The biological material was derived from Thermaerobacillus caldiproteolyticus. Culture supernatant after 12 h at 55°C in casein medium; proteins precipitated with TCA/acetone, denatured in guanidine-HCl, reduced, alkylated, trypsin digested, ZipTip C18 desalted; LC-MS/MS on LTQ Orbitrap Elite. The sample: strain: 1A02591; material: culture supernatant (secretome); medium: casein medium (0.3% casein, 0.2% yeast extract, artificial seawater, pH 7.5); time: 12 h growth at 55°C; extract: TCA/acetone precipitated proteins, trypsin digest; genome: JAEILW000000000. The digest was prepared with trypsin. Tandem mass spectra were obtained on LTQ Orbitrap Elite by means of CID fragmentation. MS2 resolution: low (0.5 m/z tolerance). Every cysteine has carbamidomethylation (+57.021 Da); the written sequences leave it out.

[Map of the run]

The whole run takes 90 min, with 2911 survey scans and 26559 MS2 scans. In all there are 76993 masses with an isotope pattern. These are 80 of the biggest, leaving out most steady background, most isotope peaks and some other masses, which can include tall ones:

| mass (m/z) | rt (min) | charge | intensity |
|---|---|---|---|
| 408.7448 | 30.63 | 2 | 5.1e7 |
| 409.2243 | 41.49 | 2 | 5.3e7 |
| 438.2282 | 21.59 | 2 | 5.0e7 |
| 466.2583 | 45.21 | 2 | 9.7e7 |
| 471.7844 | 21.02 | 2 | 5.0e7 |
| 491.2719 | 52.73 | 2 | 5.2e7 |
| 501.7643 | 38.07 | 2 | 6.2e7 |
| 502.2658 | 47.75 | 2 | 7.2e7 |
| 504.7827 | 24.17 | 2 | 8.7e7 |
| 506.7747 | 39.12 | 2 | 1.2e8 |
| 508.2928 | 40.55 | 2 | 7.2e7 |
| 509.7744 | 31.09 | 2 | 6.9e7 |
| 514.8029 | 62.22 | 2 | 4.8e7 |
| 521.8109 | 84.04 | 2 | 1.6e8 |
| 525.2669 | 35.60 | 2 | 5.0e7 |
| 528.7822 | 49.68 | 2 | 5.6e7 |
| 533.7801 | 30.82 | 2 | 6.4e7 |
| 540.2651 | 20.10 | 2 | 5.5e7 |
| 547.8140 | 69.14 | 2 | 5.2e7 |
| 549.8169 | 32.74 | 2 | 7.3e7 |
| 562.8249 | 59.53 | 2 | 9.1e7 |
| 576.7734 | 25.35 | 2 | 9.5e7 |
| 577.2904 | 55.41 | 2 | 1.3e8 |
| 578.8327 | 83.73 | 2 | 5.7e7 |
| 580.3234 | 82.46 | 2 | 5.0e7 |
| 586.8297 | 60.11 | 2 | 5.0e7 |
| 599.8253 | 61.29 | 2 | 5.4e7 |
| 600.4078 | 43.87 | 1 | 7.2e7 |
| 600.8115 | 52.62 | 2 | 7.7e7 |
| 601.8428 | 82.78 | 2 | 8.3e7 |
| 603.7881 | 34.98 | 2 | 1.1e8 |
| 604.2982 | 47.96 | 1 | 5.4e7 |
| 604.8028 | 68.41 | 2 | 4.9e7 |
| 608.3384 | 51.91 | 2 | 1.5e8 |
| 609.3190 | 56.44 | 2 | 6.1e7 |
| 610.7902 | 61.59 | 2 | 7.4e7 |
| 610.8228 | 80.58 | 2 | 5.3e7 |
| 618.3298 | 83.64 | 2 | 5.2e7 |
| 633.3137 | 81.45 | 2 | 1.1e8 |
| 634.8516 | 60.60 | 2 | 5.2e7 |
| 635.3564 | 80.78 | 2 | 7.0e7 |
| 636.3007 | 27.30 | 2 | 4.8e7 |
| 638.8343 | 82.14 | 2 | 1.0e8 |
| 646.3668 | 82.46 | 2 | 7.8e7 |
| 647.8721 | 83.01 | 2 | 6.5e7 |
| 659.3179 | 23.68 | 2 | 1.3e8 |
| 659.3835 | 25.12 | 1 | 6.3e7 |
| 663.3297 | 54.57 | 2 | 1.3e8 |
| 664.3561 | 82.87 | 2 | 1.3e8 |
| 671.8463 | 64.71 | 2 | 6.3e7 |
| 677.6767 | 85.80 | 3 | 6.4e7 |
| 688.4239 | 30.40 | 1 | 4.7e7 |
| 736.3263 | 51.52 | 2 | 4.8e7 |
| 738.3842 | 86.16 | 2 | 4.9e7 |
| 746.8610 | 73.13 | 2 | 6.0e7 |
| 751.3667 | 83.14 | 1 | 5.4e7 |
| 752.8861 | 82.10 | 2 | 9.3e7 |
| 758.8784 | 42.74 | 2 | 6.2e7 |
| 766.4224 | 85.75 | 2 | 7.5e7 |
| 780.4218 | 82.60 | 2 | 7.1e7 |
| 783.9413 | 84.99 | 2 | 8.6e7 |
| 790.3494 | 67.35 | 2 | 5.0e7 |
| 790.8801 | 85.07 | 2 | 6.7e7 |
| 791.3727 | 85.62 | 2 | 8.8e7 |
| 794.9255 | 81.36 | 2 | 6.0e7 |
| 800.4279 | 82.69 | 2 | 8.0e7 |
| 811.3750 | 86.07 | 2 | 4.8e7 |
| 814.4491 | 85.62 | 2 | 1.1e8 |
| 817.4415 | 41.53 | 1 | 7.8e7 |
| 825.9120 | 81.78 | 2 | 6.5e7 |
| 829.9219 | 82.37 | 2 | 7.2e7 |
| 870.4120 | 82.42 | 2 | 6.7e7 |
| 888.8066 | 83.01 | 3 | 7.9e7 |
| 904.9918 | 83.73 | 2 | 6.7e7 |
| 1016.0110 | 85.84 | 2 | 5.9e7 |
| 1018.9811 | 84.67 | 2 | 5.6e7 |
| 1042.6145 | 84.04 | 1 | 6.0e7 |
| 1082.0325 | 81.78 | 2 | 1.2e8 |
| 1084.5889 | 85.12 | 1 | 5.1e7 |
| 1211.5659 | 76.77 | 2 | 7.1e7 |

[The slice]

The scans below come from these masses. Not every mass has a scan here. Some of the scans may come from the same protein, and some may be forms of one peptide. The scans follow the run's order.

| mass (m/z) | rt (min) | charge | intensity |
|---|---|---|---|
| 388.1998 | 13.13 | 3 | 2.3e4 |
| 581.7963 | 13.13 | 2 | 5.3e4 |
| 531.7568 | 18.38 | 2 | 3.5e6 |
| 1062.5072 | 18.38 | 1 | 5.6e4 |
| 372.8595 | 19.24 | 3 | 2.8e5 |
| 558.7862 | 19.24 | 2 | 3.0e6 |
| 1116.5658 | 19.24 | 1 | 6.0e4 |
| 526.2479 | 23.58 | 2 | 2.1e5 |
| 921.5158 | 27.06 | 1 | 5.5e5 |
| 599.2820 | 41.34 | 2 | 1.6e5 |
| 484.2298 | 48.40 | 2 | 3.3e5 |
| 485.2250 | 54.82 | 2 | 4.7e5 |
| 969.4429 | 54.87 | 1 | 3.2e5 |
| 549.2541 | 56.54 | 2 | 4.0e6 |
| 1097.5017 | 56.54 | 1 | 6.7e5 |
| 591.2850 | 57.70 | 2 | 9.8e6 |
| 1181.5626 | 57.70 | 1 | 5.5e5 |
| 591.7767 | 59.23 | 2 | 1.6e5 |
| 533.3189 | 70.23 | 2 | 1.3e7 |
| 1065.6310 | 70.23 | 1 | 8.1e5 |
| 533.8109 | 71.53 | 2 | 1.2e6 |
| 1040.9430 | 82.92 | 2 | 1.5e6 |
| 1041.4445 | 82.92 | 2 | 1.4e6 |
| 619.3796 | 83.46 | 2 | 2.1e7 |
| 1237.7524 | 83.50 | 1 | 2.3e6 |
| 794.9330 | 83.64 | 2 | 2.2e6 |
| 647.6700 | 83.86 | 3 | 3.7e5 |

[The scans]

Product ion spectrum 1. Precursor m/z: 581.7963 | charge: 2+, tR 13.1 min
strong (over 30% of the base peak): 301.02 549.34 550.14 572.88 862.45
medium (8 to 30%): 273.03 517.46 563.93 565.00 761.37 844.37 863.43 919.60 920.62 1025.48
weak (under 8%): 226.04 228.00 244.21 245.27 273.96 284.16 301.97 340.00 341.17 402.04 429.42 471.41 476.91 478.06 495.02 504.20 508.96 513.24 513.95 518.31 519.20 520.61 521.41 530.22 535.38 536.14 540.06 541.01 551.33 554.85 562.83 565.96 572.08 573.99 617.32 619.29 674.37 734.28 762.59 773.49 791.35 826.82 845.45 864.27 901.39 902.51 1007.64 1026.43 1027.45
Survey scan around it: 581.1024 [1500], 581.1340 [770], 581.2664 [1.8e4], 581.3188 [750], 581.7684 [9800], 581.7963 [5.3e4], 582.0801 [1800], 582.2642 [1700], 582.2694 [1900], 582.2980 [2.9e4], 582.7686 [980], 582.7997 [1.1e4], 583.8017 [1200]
First choice: HYTSGSTGKPK, 99%
Protein: acetate--CoA ligase (HNR31_000583, A0A7W0BWT8, Thermaerobacillus caldiproteolyticus)
Ions assigned: 226.04 [y2-H2O]; 244.21 [y2]; 273.03 [a2]; 301.02 [b2]; 402.04 [b3]; 572.88 [p-H2O++]; 674.37 [y7]; 734.28 [b7]; 761.37 [y8]; 791.35 [b8]; 844.37 [y9-H2O]; 862.45 [y9]; 863.43 [y9 M+1]; 901.39 [b9-H2O]; 1025.48 [y10]; 1026.43 [y10 M+1]

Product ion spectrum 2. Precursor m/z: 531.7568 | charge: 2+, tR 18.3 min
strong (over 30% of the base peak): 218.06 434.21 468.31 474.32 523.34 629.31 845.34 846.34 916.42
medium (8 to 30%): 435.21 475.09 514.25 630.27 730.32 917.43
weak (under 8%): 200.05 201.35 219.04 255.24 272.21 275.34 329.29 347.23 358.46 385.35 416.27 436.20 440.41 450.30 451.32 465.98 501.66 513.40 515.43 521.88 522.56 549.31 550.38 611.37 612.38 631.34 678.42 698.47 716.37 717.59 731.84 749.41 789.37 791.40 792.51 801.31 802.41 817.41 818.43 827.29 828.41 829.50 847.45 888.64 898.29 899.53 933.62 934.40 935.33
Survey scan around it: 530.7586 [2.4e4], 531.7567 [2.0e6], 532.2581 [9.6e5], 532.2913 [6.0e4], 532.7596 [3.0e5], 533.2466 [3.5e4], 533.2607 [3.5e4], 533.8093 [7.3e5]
First choice: DRLEDSEAK, 99%
Protein: acetate--CoA ligase (HNR31_000583, A0A7W0BWT8, Thermaerobacillus caldiproteolyticus)
Ions assigned: 218.06 [y2 or y4++]; 255.24 [b2-NH3]; 329.29 [y3-H2O]; 347.23 [y3]; 385.35 [b3]; 416.27 [y4-H2O]; 434.21 [y4]; 435.21 [y4 M+1]; 474.32 [y8++]; 514.25 [b4]; 515.43 [b4 M+1]; 549.31 [y5]; 550.38 [y5 M+1]; 629.31 [b5]; 630.27 [b5 M+1]; 678.42 [y6]; 698.47 [b6-H2O]; 716.37 [b6]; 791.40 [y7]; 792.51 [y7 M+1]; 817.41 [a7]; 827.29 [b7-H2O]; 845.34 [b7]; 846.34 [b7 M+1]; 916.42 [b8]; 917.43 [b8 M+1]

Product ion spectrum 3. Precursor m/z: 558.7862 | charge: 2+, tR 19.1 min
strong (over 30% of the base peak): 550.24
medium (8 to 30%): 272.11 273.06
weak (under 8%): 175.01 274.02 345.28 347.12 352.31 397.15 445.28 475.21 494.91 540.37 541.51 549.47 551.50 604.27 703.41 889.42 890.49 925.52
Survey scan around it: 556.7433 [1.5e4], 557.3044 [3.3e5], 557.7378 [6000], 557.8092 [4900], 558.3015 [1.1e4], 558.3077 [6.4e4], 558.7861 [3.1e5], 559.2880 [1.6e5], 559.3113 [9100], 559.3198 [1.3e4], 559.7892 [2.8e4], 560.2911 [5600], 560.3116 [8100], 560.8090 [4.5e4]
First choice: QVADVEKGDR, 99%
Protein: acetate--CoA ligase (HNR31_000583, A0A7W0BWT8, Thermaerobacillus caldiproteolyticus)
Ions assigned: 175.01 [y1]; 272.11 [y2-H2O]; 273.06 [y2-NH3]; 347.12 [y3]; 397.15 [b4-NH3]; 475.21 [y4]; 550.24 [p-H2O++]; 889.42 [y8]; 890.49 [y8 M+1]

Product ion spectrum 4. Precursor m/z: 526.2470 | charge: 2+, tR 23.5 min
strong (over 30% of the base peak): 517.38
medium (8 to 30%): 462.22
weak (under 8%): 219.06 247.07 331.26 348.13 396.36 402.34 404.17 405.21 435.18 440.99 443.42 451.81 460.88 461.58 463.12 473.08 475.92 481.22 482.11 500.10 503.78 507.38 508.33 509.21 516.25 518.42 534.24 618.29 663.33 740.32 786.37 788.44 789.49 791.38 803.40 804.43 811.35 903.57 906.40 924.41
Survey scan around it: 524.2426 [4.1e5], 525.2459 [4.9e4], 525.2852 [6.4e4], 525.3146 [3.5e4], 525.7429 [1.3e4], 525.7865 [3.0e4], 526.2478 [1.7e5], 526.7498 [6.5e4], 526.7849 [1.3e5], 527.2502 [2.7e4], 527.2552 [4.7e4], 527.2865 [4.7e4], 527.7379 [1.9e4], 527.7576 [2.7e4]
First choice: EMKEWSNK, 80%
Protein: acetate--CoA ligase (HNR31_000583, A0A7W0BWT8, Thermaerobacillus caldiproteolyticus), if the peptide is right
Ions assigned: 462.22 [y7++]; 516.25 [y4-H2O]; 517.38 [p-H2O++]; 534.24 [y4]; 663.33 [y5]

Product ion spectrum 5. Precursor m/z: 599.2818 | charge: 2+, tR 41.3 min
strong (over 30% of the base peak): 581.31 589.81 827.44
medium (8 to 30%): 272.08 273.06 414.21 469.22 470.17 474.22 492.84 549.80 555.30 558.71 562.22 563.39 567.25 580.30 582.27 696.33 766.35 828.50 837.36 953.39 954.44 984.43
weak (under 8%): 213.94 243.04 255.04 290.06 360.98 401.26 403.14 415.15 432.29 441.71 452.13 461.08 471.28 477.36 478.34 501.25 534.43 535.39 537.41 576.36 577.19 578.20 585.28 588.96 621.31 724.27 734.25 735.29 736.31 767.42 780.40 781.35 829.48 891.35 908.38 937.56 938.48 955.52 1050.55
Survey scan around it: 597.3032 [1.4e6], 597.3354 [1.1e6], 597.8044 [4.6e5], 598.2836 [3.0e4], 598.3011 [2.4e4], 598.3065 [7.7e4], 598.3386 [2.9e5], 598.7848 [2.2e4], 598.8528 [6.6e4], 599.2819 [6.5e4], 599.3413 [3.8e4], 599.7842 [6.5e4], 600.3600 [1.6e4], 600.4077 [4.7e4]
First choice: VNM(+15.99)AYEAIDR, 99%
Protein: acetate--CoA ligase (HNR31_000583, A0A7W0BWT8, Thermaerobacillus caldiproteolyticus)
Ions assigned: 213.94 [b2]; 272.08 [y2-H2O]; 290.06 [y2]; 360.98 [b3]; 403.14 [y3]; 414.21 [b4-H2O]; 432.29 [b4]; 474.22 [y4]; 492.84 [y8++]; 549.80 [y9++]; 567.25 [a5]; 577.19 [b5-H2O]; 578.20 [b5-NH3]; 585.28 [y5-H2O]; 589.81 [p-H2O++]; 696.33 [a6]; 724.27 [b6]; 766.35 [y6]; 767.42 [y6 M+1]; 837.36 [y7]; 891.35 [b8-NH3]; 908.38 [b8]; 984.43 [y8]

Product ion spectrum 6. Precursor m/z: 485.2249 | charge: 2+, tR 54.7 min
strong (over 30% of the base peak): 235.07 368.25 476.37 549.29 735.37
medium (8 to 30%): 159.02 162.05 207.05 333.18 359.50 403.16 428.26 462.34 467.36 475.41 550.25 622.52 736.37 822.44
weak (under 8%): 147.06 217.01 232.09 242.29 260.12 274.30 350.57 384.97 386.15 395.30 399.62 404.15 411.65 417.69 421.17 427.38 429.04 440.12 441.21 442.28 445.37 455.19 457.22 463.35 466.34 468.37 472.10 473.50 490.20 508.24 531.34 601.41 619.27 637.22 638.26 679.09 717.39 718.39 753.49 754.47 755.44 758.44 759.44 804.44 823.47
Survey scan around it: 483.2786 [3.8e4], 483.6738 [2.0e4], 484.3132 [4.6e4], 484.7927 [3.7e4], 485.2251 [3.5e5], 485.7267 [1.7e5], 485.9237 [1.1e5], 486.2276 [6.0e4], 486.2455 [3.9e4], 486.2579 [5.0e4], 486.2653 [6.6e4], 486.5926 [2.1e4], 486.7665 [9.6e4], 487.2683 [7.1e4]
First choice: FSWSETGR, 99%
Protein: acetate--CoA ligase (HNR31_000583, A0A7W0BWT8, Thermaerobacillus caldiproteolyticus)
Ions assigned: 159.02 [W immonium]; 207.05 [a2]; 232.09 [y2]; 235.07 [b2]; 333.18 [y3]; 368.25 [y6++]; 403.16 [b3-H2O]; 404.15 [b3-H2O M+1]; 421.17 [b3]; 462.34 [y4]; 463.35 [y4 M+1]; 476.37 [p-H2O++]; 490.20 [b4-H2O]; 508.24 [b4]; 531.34 [y5-H2O]; 549.29 [y5]; 550.25 [y5 M+1]; 619.27 [b5-H2O]; 637.22 [b5]; 717.39 [y6-H2O]; 735.37 [y6]; 736.37 [y6 M+1]; 804.44 [y7-H2O]; 822.44 [y7]; 823.47 [y7 M+1]

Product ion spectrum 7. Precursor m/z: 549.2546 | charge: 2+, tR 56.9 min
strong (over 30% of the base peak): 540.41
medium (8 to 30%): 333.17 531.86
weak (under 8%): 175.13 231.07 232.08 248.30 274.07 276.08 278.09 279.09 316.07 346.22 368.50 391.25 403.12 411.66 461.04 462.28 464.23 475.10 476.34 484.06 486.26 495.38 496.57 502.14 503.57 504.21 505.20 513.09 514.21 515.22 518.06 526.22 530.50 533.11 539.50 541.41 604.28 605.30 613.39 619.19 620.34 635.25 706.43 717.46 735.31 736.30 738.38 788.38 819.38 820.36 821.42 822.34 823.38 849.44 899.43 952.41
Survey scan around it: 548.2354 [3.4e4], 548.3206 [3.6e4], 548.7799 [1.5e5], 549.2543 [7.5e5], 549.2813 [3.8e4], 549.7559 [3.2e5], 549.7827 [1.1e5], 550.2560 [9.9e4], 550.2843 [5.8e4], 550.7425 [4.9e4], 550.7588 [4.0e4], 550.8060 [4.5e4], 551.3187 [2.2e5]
Relative to scan 6, this peptide measures about 128.06 Da heavier. Recurring here: scan 6's y3, y4, y6 and y7.
First choice: QFSWSETGR, 85%
Protein: acetate--CoA ligase (HNR31_000583, A0A7W0BWT8, Thermaerobacillus caldiproteolyticus)
Ions assigned: 276.08 [b2]; 333.17 [y3]; 411.66 [y7++]; 462.28 [y4]; 540.41 [p-H2O++]; 735.31 [y6]; 736.30 [y6 M+1]; 822.34 [y7]; 823.38 [y7 M+1]

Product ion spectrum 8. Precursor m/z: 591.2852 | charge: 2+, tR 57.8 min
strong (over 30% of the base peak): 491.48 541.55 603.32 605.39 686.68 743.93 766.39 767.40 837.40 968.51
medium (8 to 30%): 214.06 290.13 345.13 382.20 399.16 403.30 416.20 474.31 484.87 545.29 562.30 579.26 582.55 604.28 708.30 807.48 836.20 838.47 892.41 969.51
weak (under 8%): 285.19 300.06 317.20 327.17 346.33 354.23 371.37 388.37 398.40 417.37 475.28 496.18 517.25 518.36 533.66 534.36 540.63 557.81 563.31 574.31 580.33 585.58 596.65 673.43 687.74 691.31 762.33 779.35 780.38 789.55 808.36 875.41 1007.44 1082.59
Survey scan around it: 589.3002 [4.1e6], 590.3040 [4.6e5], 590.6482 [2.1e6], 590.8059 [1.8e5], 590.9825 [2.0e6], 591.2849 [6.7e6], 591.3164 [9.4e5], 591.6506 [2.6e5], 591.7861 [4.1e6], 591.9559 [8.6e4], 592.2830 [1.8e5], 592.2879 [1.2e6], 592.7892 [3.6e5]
Relative to scan 5, this peptide measures about 15.99 Da lighter. Recurring here: that scan's b2, y2, y3, y4, y6 and y7. Moved by the same mass: that scan's b3 to 345.13, b4 to 416.20, b6 to 708.30, b8 to 892.41, y8 to 968.51.
First choice: VNMAYEAIDR, 99%
Protein: acetate--CoA ligase (HNR31_000583, A0A7W0BWT8, Thermaerobacillus caldiproteolyticus)
Ions assigned: 214.06 [b2]; 290.13 [y2]; 317.20 [a3]; 327.17 [b3-H2O]; 345.13 [b3]; 399.16 [b4-NH3]; 403.30 [y3]; 416.20 [b4]; 417.37 [b4 M+1]; 474.31 [y4]; 475.28 [y4 M+1]; 484.87 [y8++]; 562.30 [b5-NH3]; 563.31 [b5-NH3 M+1]; 579.26 [b5]; 580.33 [b5 M+1]; 582.55 [p-H2O++]; 603.32 [y5]; 604.28 [y5 M+1]; 691.31 [b6-NH3]; 708.30 [b6]; 762.33 [b7-NH3]; 766.39 [y6]; 767.40 [y6 M+1]; 779.35 [b7]; 780.38 [b7 M+1]; 837.40 [y7]; 838.47 [y7 M+1]; 875.41 [b8-NH3]; 892.41 [b8]; 968.51 [y8]; 969.51 [y8 M+1]; 1007.44 [b9]; 1082.59 [y9]

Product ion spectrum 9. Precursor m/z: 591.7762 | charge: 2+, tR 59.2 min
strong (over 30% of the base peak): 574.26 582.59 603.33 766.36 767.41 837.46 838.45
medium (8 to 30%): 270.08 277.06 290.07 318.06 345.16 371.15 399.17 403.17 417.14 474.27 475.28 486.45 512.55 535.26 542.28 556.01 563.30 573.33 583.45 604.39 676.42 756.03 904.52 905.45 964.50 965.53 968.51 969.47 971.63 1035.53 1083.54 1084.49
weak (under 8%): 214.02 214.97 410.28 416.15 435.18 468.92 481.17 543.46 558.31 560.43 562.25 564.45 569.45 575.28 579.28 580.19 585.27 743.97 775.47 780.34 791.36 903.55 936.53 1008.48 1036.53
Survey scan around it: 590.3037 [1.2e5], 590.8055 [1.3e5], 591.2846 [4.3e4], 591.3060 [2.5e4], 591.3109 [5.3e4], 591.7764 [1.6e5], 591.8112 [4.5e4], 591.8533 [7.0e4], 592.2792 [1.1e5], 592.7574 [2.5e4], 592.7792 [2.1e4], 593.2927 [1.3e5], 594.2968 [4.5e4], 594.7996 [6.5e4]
Against scan 8, this peptide measures about 0.98 Da heavier. Recurring here: that scan's y2, y3, y4, y5, y6, y7 and y8.
First choice: VN(+0.98)MAYEAIDR, 85%
Protein: acetate--CoA ligase (HNR31_000583, A0A7W0BWT8, Thermaerobacillus caldiproteolyticus)
Ions assigned: 290.07 [y2]; 318.06 [a3]; 399.17 [b4-H2O]; 403.17 [y3]; 410.28 [y7-H2O++]; 417.14 [b4]; 474.27 [y4]; 475.28 [y4 M+1]; 542.28 [y9++]; 562.25 [b5-H2O]; 563.30 [b5-NH3]; 582.59 [p-H2O++]; 585.27 [y5-H2O]; 603.33 [y5]; 604.39 [y5 M+1]; 766.36 [y6]; 767.41 [y6 M+1]; 780.34 [b7]; 837.46 [y7]; 838.45 [y7 M+1]; 968.51 [y8]; 969.47 [y8 M+1]; 1008.48 [b9]; 1083.54 [y9]; 1084.49 [y9 M+1]

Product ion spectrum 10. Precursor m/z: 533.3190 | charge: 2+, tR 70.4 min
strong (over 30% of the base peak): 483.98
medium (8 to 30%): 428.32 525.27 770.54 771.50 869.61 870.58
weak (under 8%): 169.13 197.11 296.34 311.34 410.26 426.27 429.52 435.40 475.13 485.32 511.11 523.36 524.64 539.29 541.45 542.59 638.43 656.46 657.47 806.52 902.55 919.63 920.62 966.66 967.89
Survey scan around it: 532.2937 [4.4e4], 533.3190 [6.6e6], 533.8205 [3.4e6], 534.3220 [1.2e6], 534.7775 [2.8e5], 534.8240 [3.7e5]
First choice: VPVNDLPALK, 99%
Protein: acetate--CoA ligase (HNR31_000583, A0A7W0BWT8, Thermaerobacillus caldiproteolyticus)
Ions assigned: 169.13 [a2]; 197.11 [b2]; 296.34 [b3]; 428.32 [y4]; 435.40 [y8++]; 483.98 [y9++]; 525.27 [b5]; 541.45 [y5]; 542.59 [y5 M+1]; 656.46 [y6]; 657.47 [y6 M+1]; 770.54 [y7]; 771.50 [y7 M+1]; 806.52 [b8]; 869.61 [y8]; 870.58 [y8 M+1]; 902.55 [b9-NH3]; 919.63 [b9]; 920.62 [b9 M+1]; 966.66 [y9]

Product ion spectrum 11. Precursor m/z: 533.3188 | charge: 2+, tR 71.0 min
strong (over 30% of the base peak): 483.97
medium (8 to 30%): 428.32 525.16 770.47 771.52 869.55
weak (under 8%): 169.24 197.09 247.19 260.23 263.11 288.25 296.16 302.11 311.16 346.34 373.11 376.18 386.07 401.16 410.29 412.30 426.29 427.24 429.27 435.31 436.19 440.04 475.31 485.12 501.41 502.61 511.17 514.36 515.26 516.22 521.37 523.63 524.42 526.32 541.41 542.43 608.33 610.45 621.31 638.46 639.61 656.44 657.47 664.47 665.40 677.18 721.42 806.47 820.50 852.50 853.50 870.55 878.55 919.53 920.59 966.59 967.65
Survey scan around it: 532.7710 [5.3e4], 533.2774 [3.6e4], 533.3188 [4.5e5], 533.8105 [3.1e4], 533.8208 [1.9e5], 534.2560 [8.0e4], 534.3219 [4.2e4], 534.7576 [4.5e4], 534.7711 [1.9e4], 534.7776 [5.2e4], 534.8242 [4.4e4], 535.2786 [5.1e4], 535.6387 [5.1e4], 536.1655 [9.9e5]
Same precursor as scan 10. The peaks in common include scan 10's b9, y4, y5, y6, y7, y8, y9 and y9++.
First choice: VPVNDLPALK, 99%
Protein: acetate--CoA ligase (HNR31_000583, A0A7W0BWT8, Thermaerobacillus caldiproteolyticus)
Ions assigned: 169.24 [a2]; 197.09 [b2]; 260.23 [y2]; 296.16 [b3]; 428.32 [y4]; 429.27 [y4 M+1]; 483.97 [y9++]; 541.41 [y5]; 542.43 [y5 M+1]; 656.44 [y6]; 657.47 [y6 M+1]; 770.47 [y7]; 771.52 [y7 M+1]; 806.47 [b8]; 869.55 [y8]; 870.55 [y8 M+1]; 919.53 [b9]; 966.59 [y9]; 967.65 [y9 M+1]

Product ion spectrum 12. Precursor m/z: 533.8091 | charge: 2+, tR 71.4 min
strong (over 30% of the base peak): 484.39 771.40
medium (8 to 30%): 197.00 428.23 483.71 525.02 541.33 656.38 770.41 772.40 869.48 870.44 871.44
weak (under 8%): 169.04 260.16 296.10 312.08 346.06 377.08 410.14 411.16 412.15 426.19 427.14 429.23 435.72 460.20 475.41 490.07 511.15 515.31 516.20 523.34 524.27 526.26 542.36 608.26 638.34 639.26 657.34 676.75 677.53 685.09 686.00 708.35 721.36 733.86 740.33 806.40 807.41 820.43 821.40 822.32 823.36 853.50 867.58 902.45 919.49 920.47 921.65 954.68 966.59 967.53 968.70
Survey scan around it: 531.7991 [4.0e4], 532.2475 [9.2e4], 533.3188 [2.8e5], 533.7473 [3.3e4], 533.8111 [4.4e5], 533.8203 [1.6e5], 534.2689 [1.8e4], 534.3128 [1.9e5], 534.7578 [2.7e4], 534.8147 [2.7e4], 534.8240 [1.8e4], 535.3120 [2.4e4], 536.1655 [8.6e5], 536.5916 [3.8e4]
Against scan 10, this peptide measures about 0.98 Da heavier. The peaks in common include scan 10's b2, b3, y4, y5, y6, y8++ and y9++.
First choice: VPVN(+0.98)DLPALK, 98%
Protein: acetate--CoA ligase (HNR31_000583, A0A7W0BWT8, Thermaerobacillus caldiproteolyticus)
Ions assigned: 169.04 [a2]; 197.00 [b2]; 260.16 [y2]; 296.10 [b3]; 411.16 [b4]; 412.15 [b4 M+1]; 428.23 [y4]; 429.23 [y4 M+1]; 435.72 [y8++]; 484.39 [y9++]; 524.27 [y5-NH3]; 525.02 [p-H2O++]; 541.33 [y5]; 542.36 [y5 M+1]; 639.26 [b6]; 656.38 [y6]; 657.34 [y6 M+1]; 771.40 [y7]; 772.40 [y7 M+1]; 807.41 [b8]; 853.50 [y8-NH3]; 870.44 [y8]; 871.44 [y8 M+1]; 920.47 [b9]; 921.65 [b9 M+1]; 967.53 [y9]; 968.70 [y9 M+1]

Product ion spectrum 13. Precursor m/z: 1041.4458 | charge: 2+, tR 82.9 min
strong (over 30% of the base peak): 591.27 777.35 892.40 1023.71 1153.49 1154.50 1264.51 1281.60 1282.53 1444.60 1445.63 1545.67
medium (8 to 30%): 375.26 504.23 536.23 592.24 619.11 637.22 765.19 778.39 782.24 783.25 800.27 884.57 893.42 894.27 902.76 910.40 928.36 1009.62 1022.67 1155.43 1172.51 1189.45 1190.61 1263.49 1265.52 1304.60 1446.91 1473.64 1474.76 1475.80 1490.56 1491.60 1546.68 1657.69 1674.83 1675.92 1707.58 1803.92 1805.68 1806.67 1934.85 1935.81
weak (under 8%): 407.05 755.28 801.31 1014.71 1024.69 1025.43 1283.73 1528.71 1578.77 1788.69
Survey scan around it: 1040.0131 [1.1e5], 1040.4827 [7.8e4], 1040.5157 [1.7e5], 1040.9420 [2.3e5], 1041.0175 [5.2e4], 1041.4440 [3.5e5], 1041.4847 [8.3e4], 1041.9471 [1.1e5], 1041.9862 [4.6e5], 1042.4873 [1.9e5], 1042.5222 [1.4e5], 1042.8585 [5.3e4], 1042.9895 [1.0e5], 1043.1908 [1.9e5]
First choice: NYEETYQNFDWSEVEK at M+1, 99%
Protein: acetate--CoA ligase (HNR31_000583, A0A7W0BWT8, Thermaerobacillus caldiproteolyticus)
Ions assigned: 375.26 [y3]; 407.05 [b3]; 504.23 [y4]; 536.23 [b4]; 591.27 [y5]; 592.24 [y5 M+1]; 619.11 [b5-H2O]; 637.22 [b5]; 777.35 [y6]; 778.39 [y6 M+1]; 782.24 [b6-H2O]; 800.27 [b6]; 801.31 [b6 M+1]; 892.40 [y7]; 893.42 [y7 M+1]; 910.40 [b7-H2O]; 928.36 [b7]; 1025.43 [b8-NH3]; 1153.49 [y9]; 1154.50 [y9 M+1]; 1172.51 [b9-NH3]; 1189.45 [b9]; 1190.61 [b9 M+1]; 1263.49 [y10-H2O]; 1264.51 [y10-NH3]; 1265.52 [y10-NH3 M+1]; 1281.60 [y10]; 1282.53 [y10 M+1]; 1304.60 [b10]; 1444.60 [y11]; 1445.63 [y11 M+1]; 1473.64 [b11-NH3]; 1490.56 [b11]; 1491.60 [b11 M+1]; 1528.71 [y12-NH3]; 1545.67 [y12]; 1546.68 [y12 M+1]; 1657.69 [y13-NH3]; 1674.83 [y13]; 1675.92 [y13 M+1]; 1788.69 [b14-NH3]; 1803.92 [y14]; 1805.68 [b14]; 1806.67 [b14 M+1]; 1934.85 [b15]; 1935.81 [b15 M+1]

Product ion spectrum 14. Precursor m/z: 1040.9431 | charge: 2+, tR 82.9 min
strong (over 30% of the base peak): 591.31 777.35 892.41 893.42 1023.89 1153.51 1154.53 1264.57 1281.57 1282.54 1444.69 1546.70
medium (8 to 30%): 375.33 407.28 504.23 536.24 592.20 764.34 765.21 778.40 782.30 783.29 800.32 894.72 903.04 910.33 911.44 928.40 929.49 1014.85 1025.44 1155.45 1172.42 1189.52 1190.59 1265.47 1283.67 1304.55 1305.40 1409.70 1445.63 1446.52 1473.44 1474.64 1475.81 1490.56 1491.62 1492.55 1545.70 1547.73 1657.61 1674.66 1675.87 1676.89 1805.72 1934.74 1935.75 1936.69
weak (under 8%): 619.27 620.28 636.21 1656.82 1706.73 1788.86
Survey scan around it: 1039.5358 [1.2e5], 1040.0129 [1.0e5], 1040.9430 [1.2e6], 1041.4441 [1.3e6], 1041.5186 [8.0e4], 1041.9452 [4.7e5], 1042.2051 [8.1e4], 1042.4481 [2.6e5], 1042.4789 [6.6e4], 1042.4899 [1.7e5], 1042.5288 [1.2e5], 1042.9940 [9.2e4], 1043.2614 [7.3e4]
First choice: NYEETYQNFDWSEVEK, 99%
Protein: acetate--CoA ligase (HNR31_000583, A0A7W0BWT8, Thermaerobacillus caldiproteolyticus)
Ions assigned: 375.33 [y3]; 407.28 [b3]; 504.23 [y4]; 536.24 [b4]; 591.31 [y5]; 592.20 [y5 M+1]; 619.27 [b5-H2O]; 764.34 [y12-H2O++]; 777.35 [y6]; 778.40 [y6 M+1]; 782.30 [b6-H2O]; 800.32 [b6]; 892.41 [y7]; 893.42 [y7 M+1]; 910.33 [b7-H2O]; 928.40 [b7]; 929.49 [b7 M+1]; 1025.44 [b8-NH3]; 1153.51 [y9]; 1154.53 [y9 M+1]; 1172.42 [b9-NH3]; 1189.52 [b9]; 1190.59 [b9 M+1]; 1264.57 [y10-NH3]; 1265.47 [y10-NH3 M+1]; 1281.57 [y10]; 1282.54 [y10 M+1]; 1304.55 [b10]; 1305.40 [b10 M+1]; 1444.69 [y11]; 1445.63 [y11 M+1]; 1490.56 [b11]; 1491.62 [b11 M+1]; 1545.70 [y12]; 1546.70 [y12 M+1]; 1656.82 [y13-H2O]; 1657.61 [y13-NH3]; 1674.66 [y13]; 1706.73 [b13]; 1788.86 [b14-NH3]; 1805.72 [b14]; 1934.74 [b15]; 1935.75 [b15 M+1]

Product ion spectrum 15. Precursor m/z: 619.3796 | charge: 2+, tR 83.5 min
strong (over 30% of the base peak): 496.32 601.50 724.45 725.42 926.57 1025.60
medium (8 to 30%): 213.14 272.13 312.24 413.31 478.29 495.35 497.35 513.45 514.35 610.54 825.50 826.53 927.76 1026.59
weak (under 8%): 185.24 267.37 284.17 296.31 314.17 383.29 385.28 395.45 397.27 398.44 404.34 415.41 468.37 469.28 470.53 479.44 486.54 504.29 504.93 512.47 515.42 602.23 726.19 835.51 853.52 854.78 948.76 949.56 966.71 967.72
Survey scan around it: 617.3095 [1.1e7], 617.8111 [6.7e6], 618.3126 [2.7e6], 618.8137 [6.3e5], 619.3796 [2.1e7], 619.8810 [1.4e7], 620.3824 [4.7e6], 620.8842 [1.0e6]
First choice: VIVTTPELLPR, 99%
Protein: acetate--CoA ligase (HNR31_000583, A0A7W0BWT8, Thermaerobacillus caldiproteolyticus)
Ions assigned: 185.24 [a2]; 213.14 [b2]; 272.13 [y2]; 284.17 [a3]; 312.24 [b3]; 404.34 [y7-H2O++]; 413.31 [b4]; 496.32 [b5-H2O]; 497.35 [b5-H2O M+1]; 504.29 [y9-H2O++]; 513.45 [y9++]; 514.35 [b5]; 515.42 [b5 M+1]; 610.54 [p-H2O++]; 724.45 [y6]; 725.42 [y6 M+1]; 825.50 [y7]; 826.53 [y7 M+1]; 835.51 [b8-H2O]; 853.52 [b8]; 926.57 [y8]; 927.76 [y8 M+1]; 966.71 [b9]; 967.72 [b9 M+1]; 1025.60 [y9]; 1026.59 [y9 M+1]

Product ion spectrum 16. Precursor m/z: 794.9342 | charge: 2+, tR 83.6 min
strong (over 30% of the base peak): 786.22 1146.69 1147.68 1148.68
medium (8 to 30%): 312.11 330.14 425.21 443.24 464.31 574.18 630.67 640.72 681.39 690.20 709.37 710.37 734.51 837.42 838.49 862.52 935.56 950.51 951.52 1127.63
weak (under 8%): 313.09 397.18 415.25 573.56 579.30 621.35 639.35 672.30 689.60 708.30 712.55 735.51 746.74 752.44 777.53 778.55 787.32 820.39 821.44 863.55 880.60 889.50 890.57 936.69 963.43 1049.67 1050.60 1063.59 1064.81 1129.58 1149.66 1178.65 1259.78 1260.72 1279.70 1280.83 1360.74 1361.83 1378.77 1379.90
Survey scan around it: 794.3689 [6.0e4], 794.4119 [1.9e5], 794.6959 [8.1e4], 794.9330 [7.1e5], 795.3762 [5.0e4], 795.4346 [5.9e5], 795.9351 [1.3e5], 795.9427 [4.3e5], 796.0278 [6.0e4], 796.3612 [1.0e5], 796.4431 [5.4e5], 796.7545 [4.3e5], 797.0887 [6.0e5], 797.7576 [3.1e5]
First choice: VETLPVIQGDYNLK, 99%
Protein: acetate--CoA ligase (HNR31_000583, A0A7W0BWT8, Thermaerobacillus caldiproteolyticus)
Ions assigned: 312.11 [b3-H2O]; 330.14 [b3]; 415.25 [a4]; 425.21 [b4-H2O]; 443.24 [b4]; 574.18 [y10++]; 621.35 [b6-H2O]; 630.67 [y11++]; 639.35 [b6]; 709.37 [y6]; 710.37 [y6 M+1]; 734.51 [b7-H2O]; 735.51 [b7-H2O M+1]; 752.44 [b7]; 786.22 [p-H2O++]; 820.39 [y7-NH3]; 837.42 [y7]; 838.49 [y7 M+1]; 862.52 [b8-H2O]; 880.60 [b8]; 950.51 [y8]; 951.52 [y8 M+1]; 1049.67 [y9]; 1129.58 [y10-NH3]; 1146.69 [y10]; 1147.68 [y10 M+1]; 1259.78 [y11]; 1260.72 [y11 M+1]; 1360.74 [y12]

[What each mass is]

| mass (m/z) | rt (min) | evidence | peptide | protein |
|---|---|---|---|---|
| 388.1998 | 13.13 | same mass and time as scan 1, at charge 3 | HYTSGSTGKPK | acetate--CoA ligase (A0A7W0BWT8) |
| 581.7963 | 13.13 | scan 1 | HYTSGSTGKPK | acetate--CoA ligase (A0A7W0BWT8) |
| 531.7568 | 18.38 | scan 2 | DRLEDSEAK | acetate--CoA ligase (A0A7W0BWT8) |
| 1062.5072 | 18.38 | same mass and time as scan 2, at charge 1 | DRLEDSEAK | acetate--CoA ligase (A0A7W0BWT8) |
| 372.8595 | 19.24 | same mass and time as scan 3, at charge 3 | QVADVEKGDR | acetate--CoA ligase (A0A7W0BWT8) |
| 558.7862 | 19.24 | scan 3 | QVADVEKGDR | acetate--CoA ligase (A0A7W0BWT8) |
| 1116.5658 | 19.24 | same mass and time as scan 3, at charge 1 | QVADVEKGDR | acetate--CoA ligase (A0A7W0BWT8) |
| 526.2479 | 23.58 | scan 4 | EMKEWSNK (uncertain) | acetate--CoA ligase (A0A7W0BWT8), if the peptide is right |
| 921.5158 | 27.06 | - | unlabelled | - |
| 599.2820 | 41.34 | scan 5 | VNM(+15.99)AYEAIDR | acetate--CoA ligase (A0A7W0BWT8) |
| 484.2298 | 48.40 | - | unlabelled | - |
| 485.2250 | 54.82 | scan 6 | FSWSETGR | acetate--CoA ligase (A0A7W0BWT8) |
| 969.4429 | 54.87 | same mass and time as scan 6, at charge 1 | FSWSETGR | acetate--CoA ligase (A0A7W0BWT8) |
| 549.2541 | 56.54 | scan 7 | QFSWSETGR | acetate--CoA ligase (A0A7W0BWT8) |
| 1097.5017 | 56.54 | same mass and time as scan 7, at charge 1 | QFSWSETGR | acetate--CoA ligase (A0A7W0BWT8) |
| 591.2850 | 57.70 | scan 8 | VNMAYEAIDR | acetate--CoA ligase (A0A7W0BWT8) |
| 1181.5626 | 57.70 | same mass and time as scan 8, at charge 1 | VNMAYEAIDR | acetate--CoA ligase (A0A7W0BWT8) |
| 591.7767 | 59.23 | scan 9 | VN(+0.98)MAYEAIDR | acetate--CoA ligase (A0A7W0BWT8) |
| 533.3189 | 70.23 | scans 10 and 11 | VPVNDLPALK | acetate--CoA ligase (A0A7W0BWT8) |
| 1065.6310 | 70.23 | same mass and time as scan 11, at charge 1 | VPVNDLPALK | acetate--CoA ligase (A0A7W0BWT8) |
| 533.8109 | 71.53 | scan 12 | VPVN(+0.98)DLPALK | acetate--CoA ligase (A0A7W0BWT8) |
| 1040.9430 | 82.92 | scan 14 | NYEETYQNFDWSEVEK | acetate--CoA ligase (A0A7W0BWT8) |
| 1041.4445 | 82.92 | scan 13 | NYEETYQNFDWSEVEK at M+1 | acetate--CoA ligase (A0A7W0BWT8) |
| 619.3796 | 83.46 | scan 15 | VIVTTPELLPR | acetate--CoA ligase (A0A7W0BWT8) |
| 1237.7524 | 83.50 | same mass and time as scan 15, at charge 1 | VIVTTPELLPR | acetate--CoA ligase (A0A7W0BWT8) |
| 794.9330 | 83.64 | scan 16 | VETLPVIQGDYNLK | acetate--CoA ligase (A0A7W0BWT8) |
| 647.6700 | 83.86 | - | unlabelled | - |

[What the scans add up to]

- Scans 1, 2, 3, 5, 6, 7, 8, 9, 10, 11, 12, 13, 14, 15 and 16: 10 peptides of acetate--CoA ligase (HNR31_000583, A0A7W0BWT8, Thermaerobacillus caldiproteolyticus). These scans cover residues 3-51, 92-101, 140-169 and 212-222 of its 571 residues. Scan 4 may belong here too.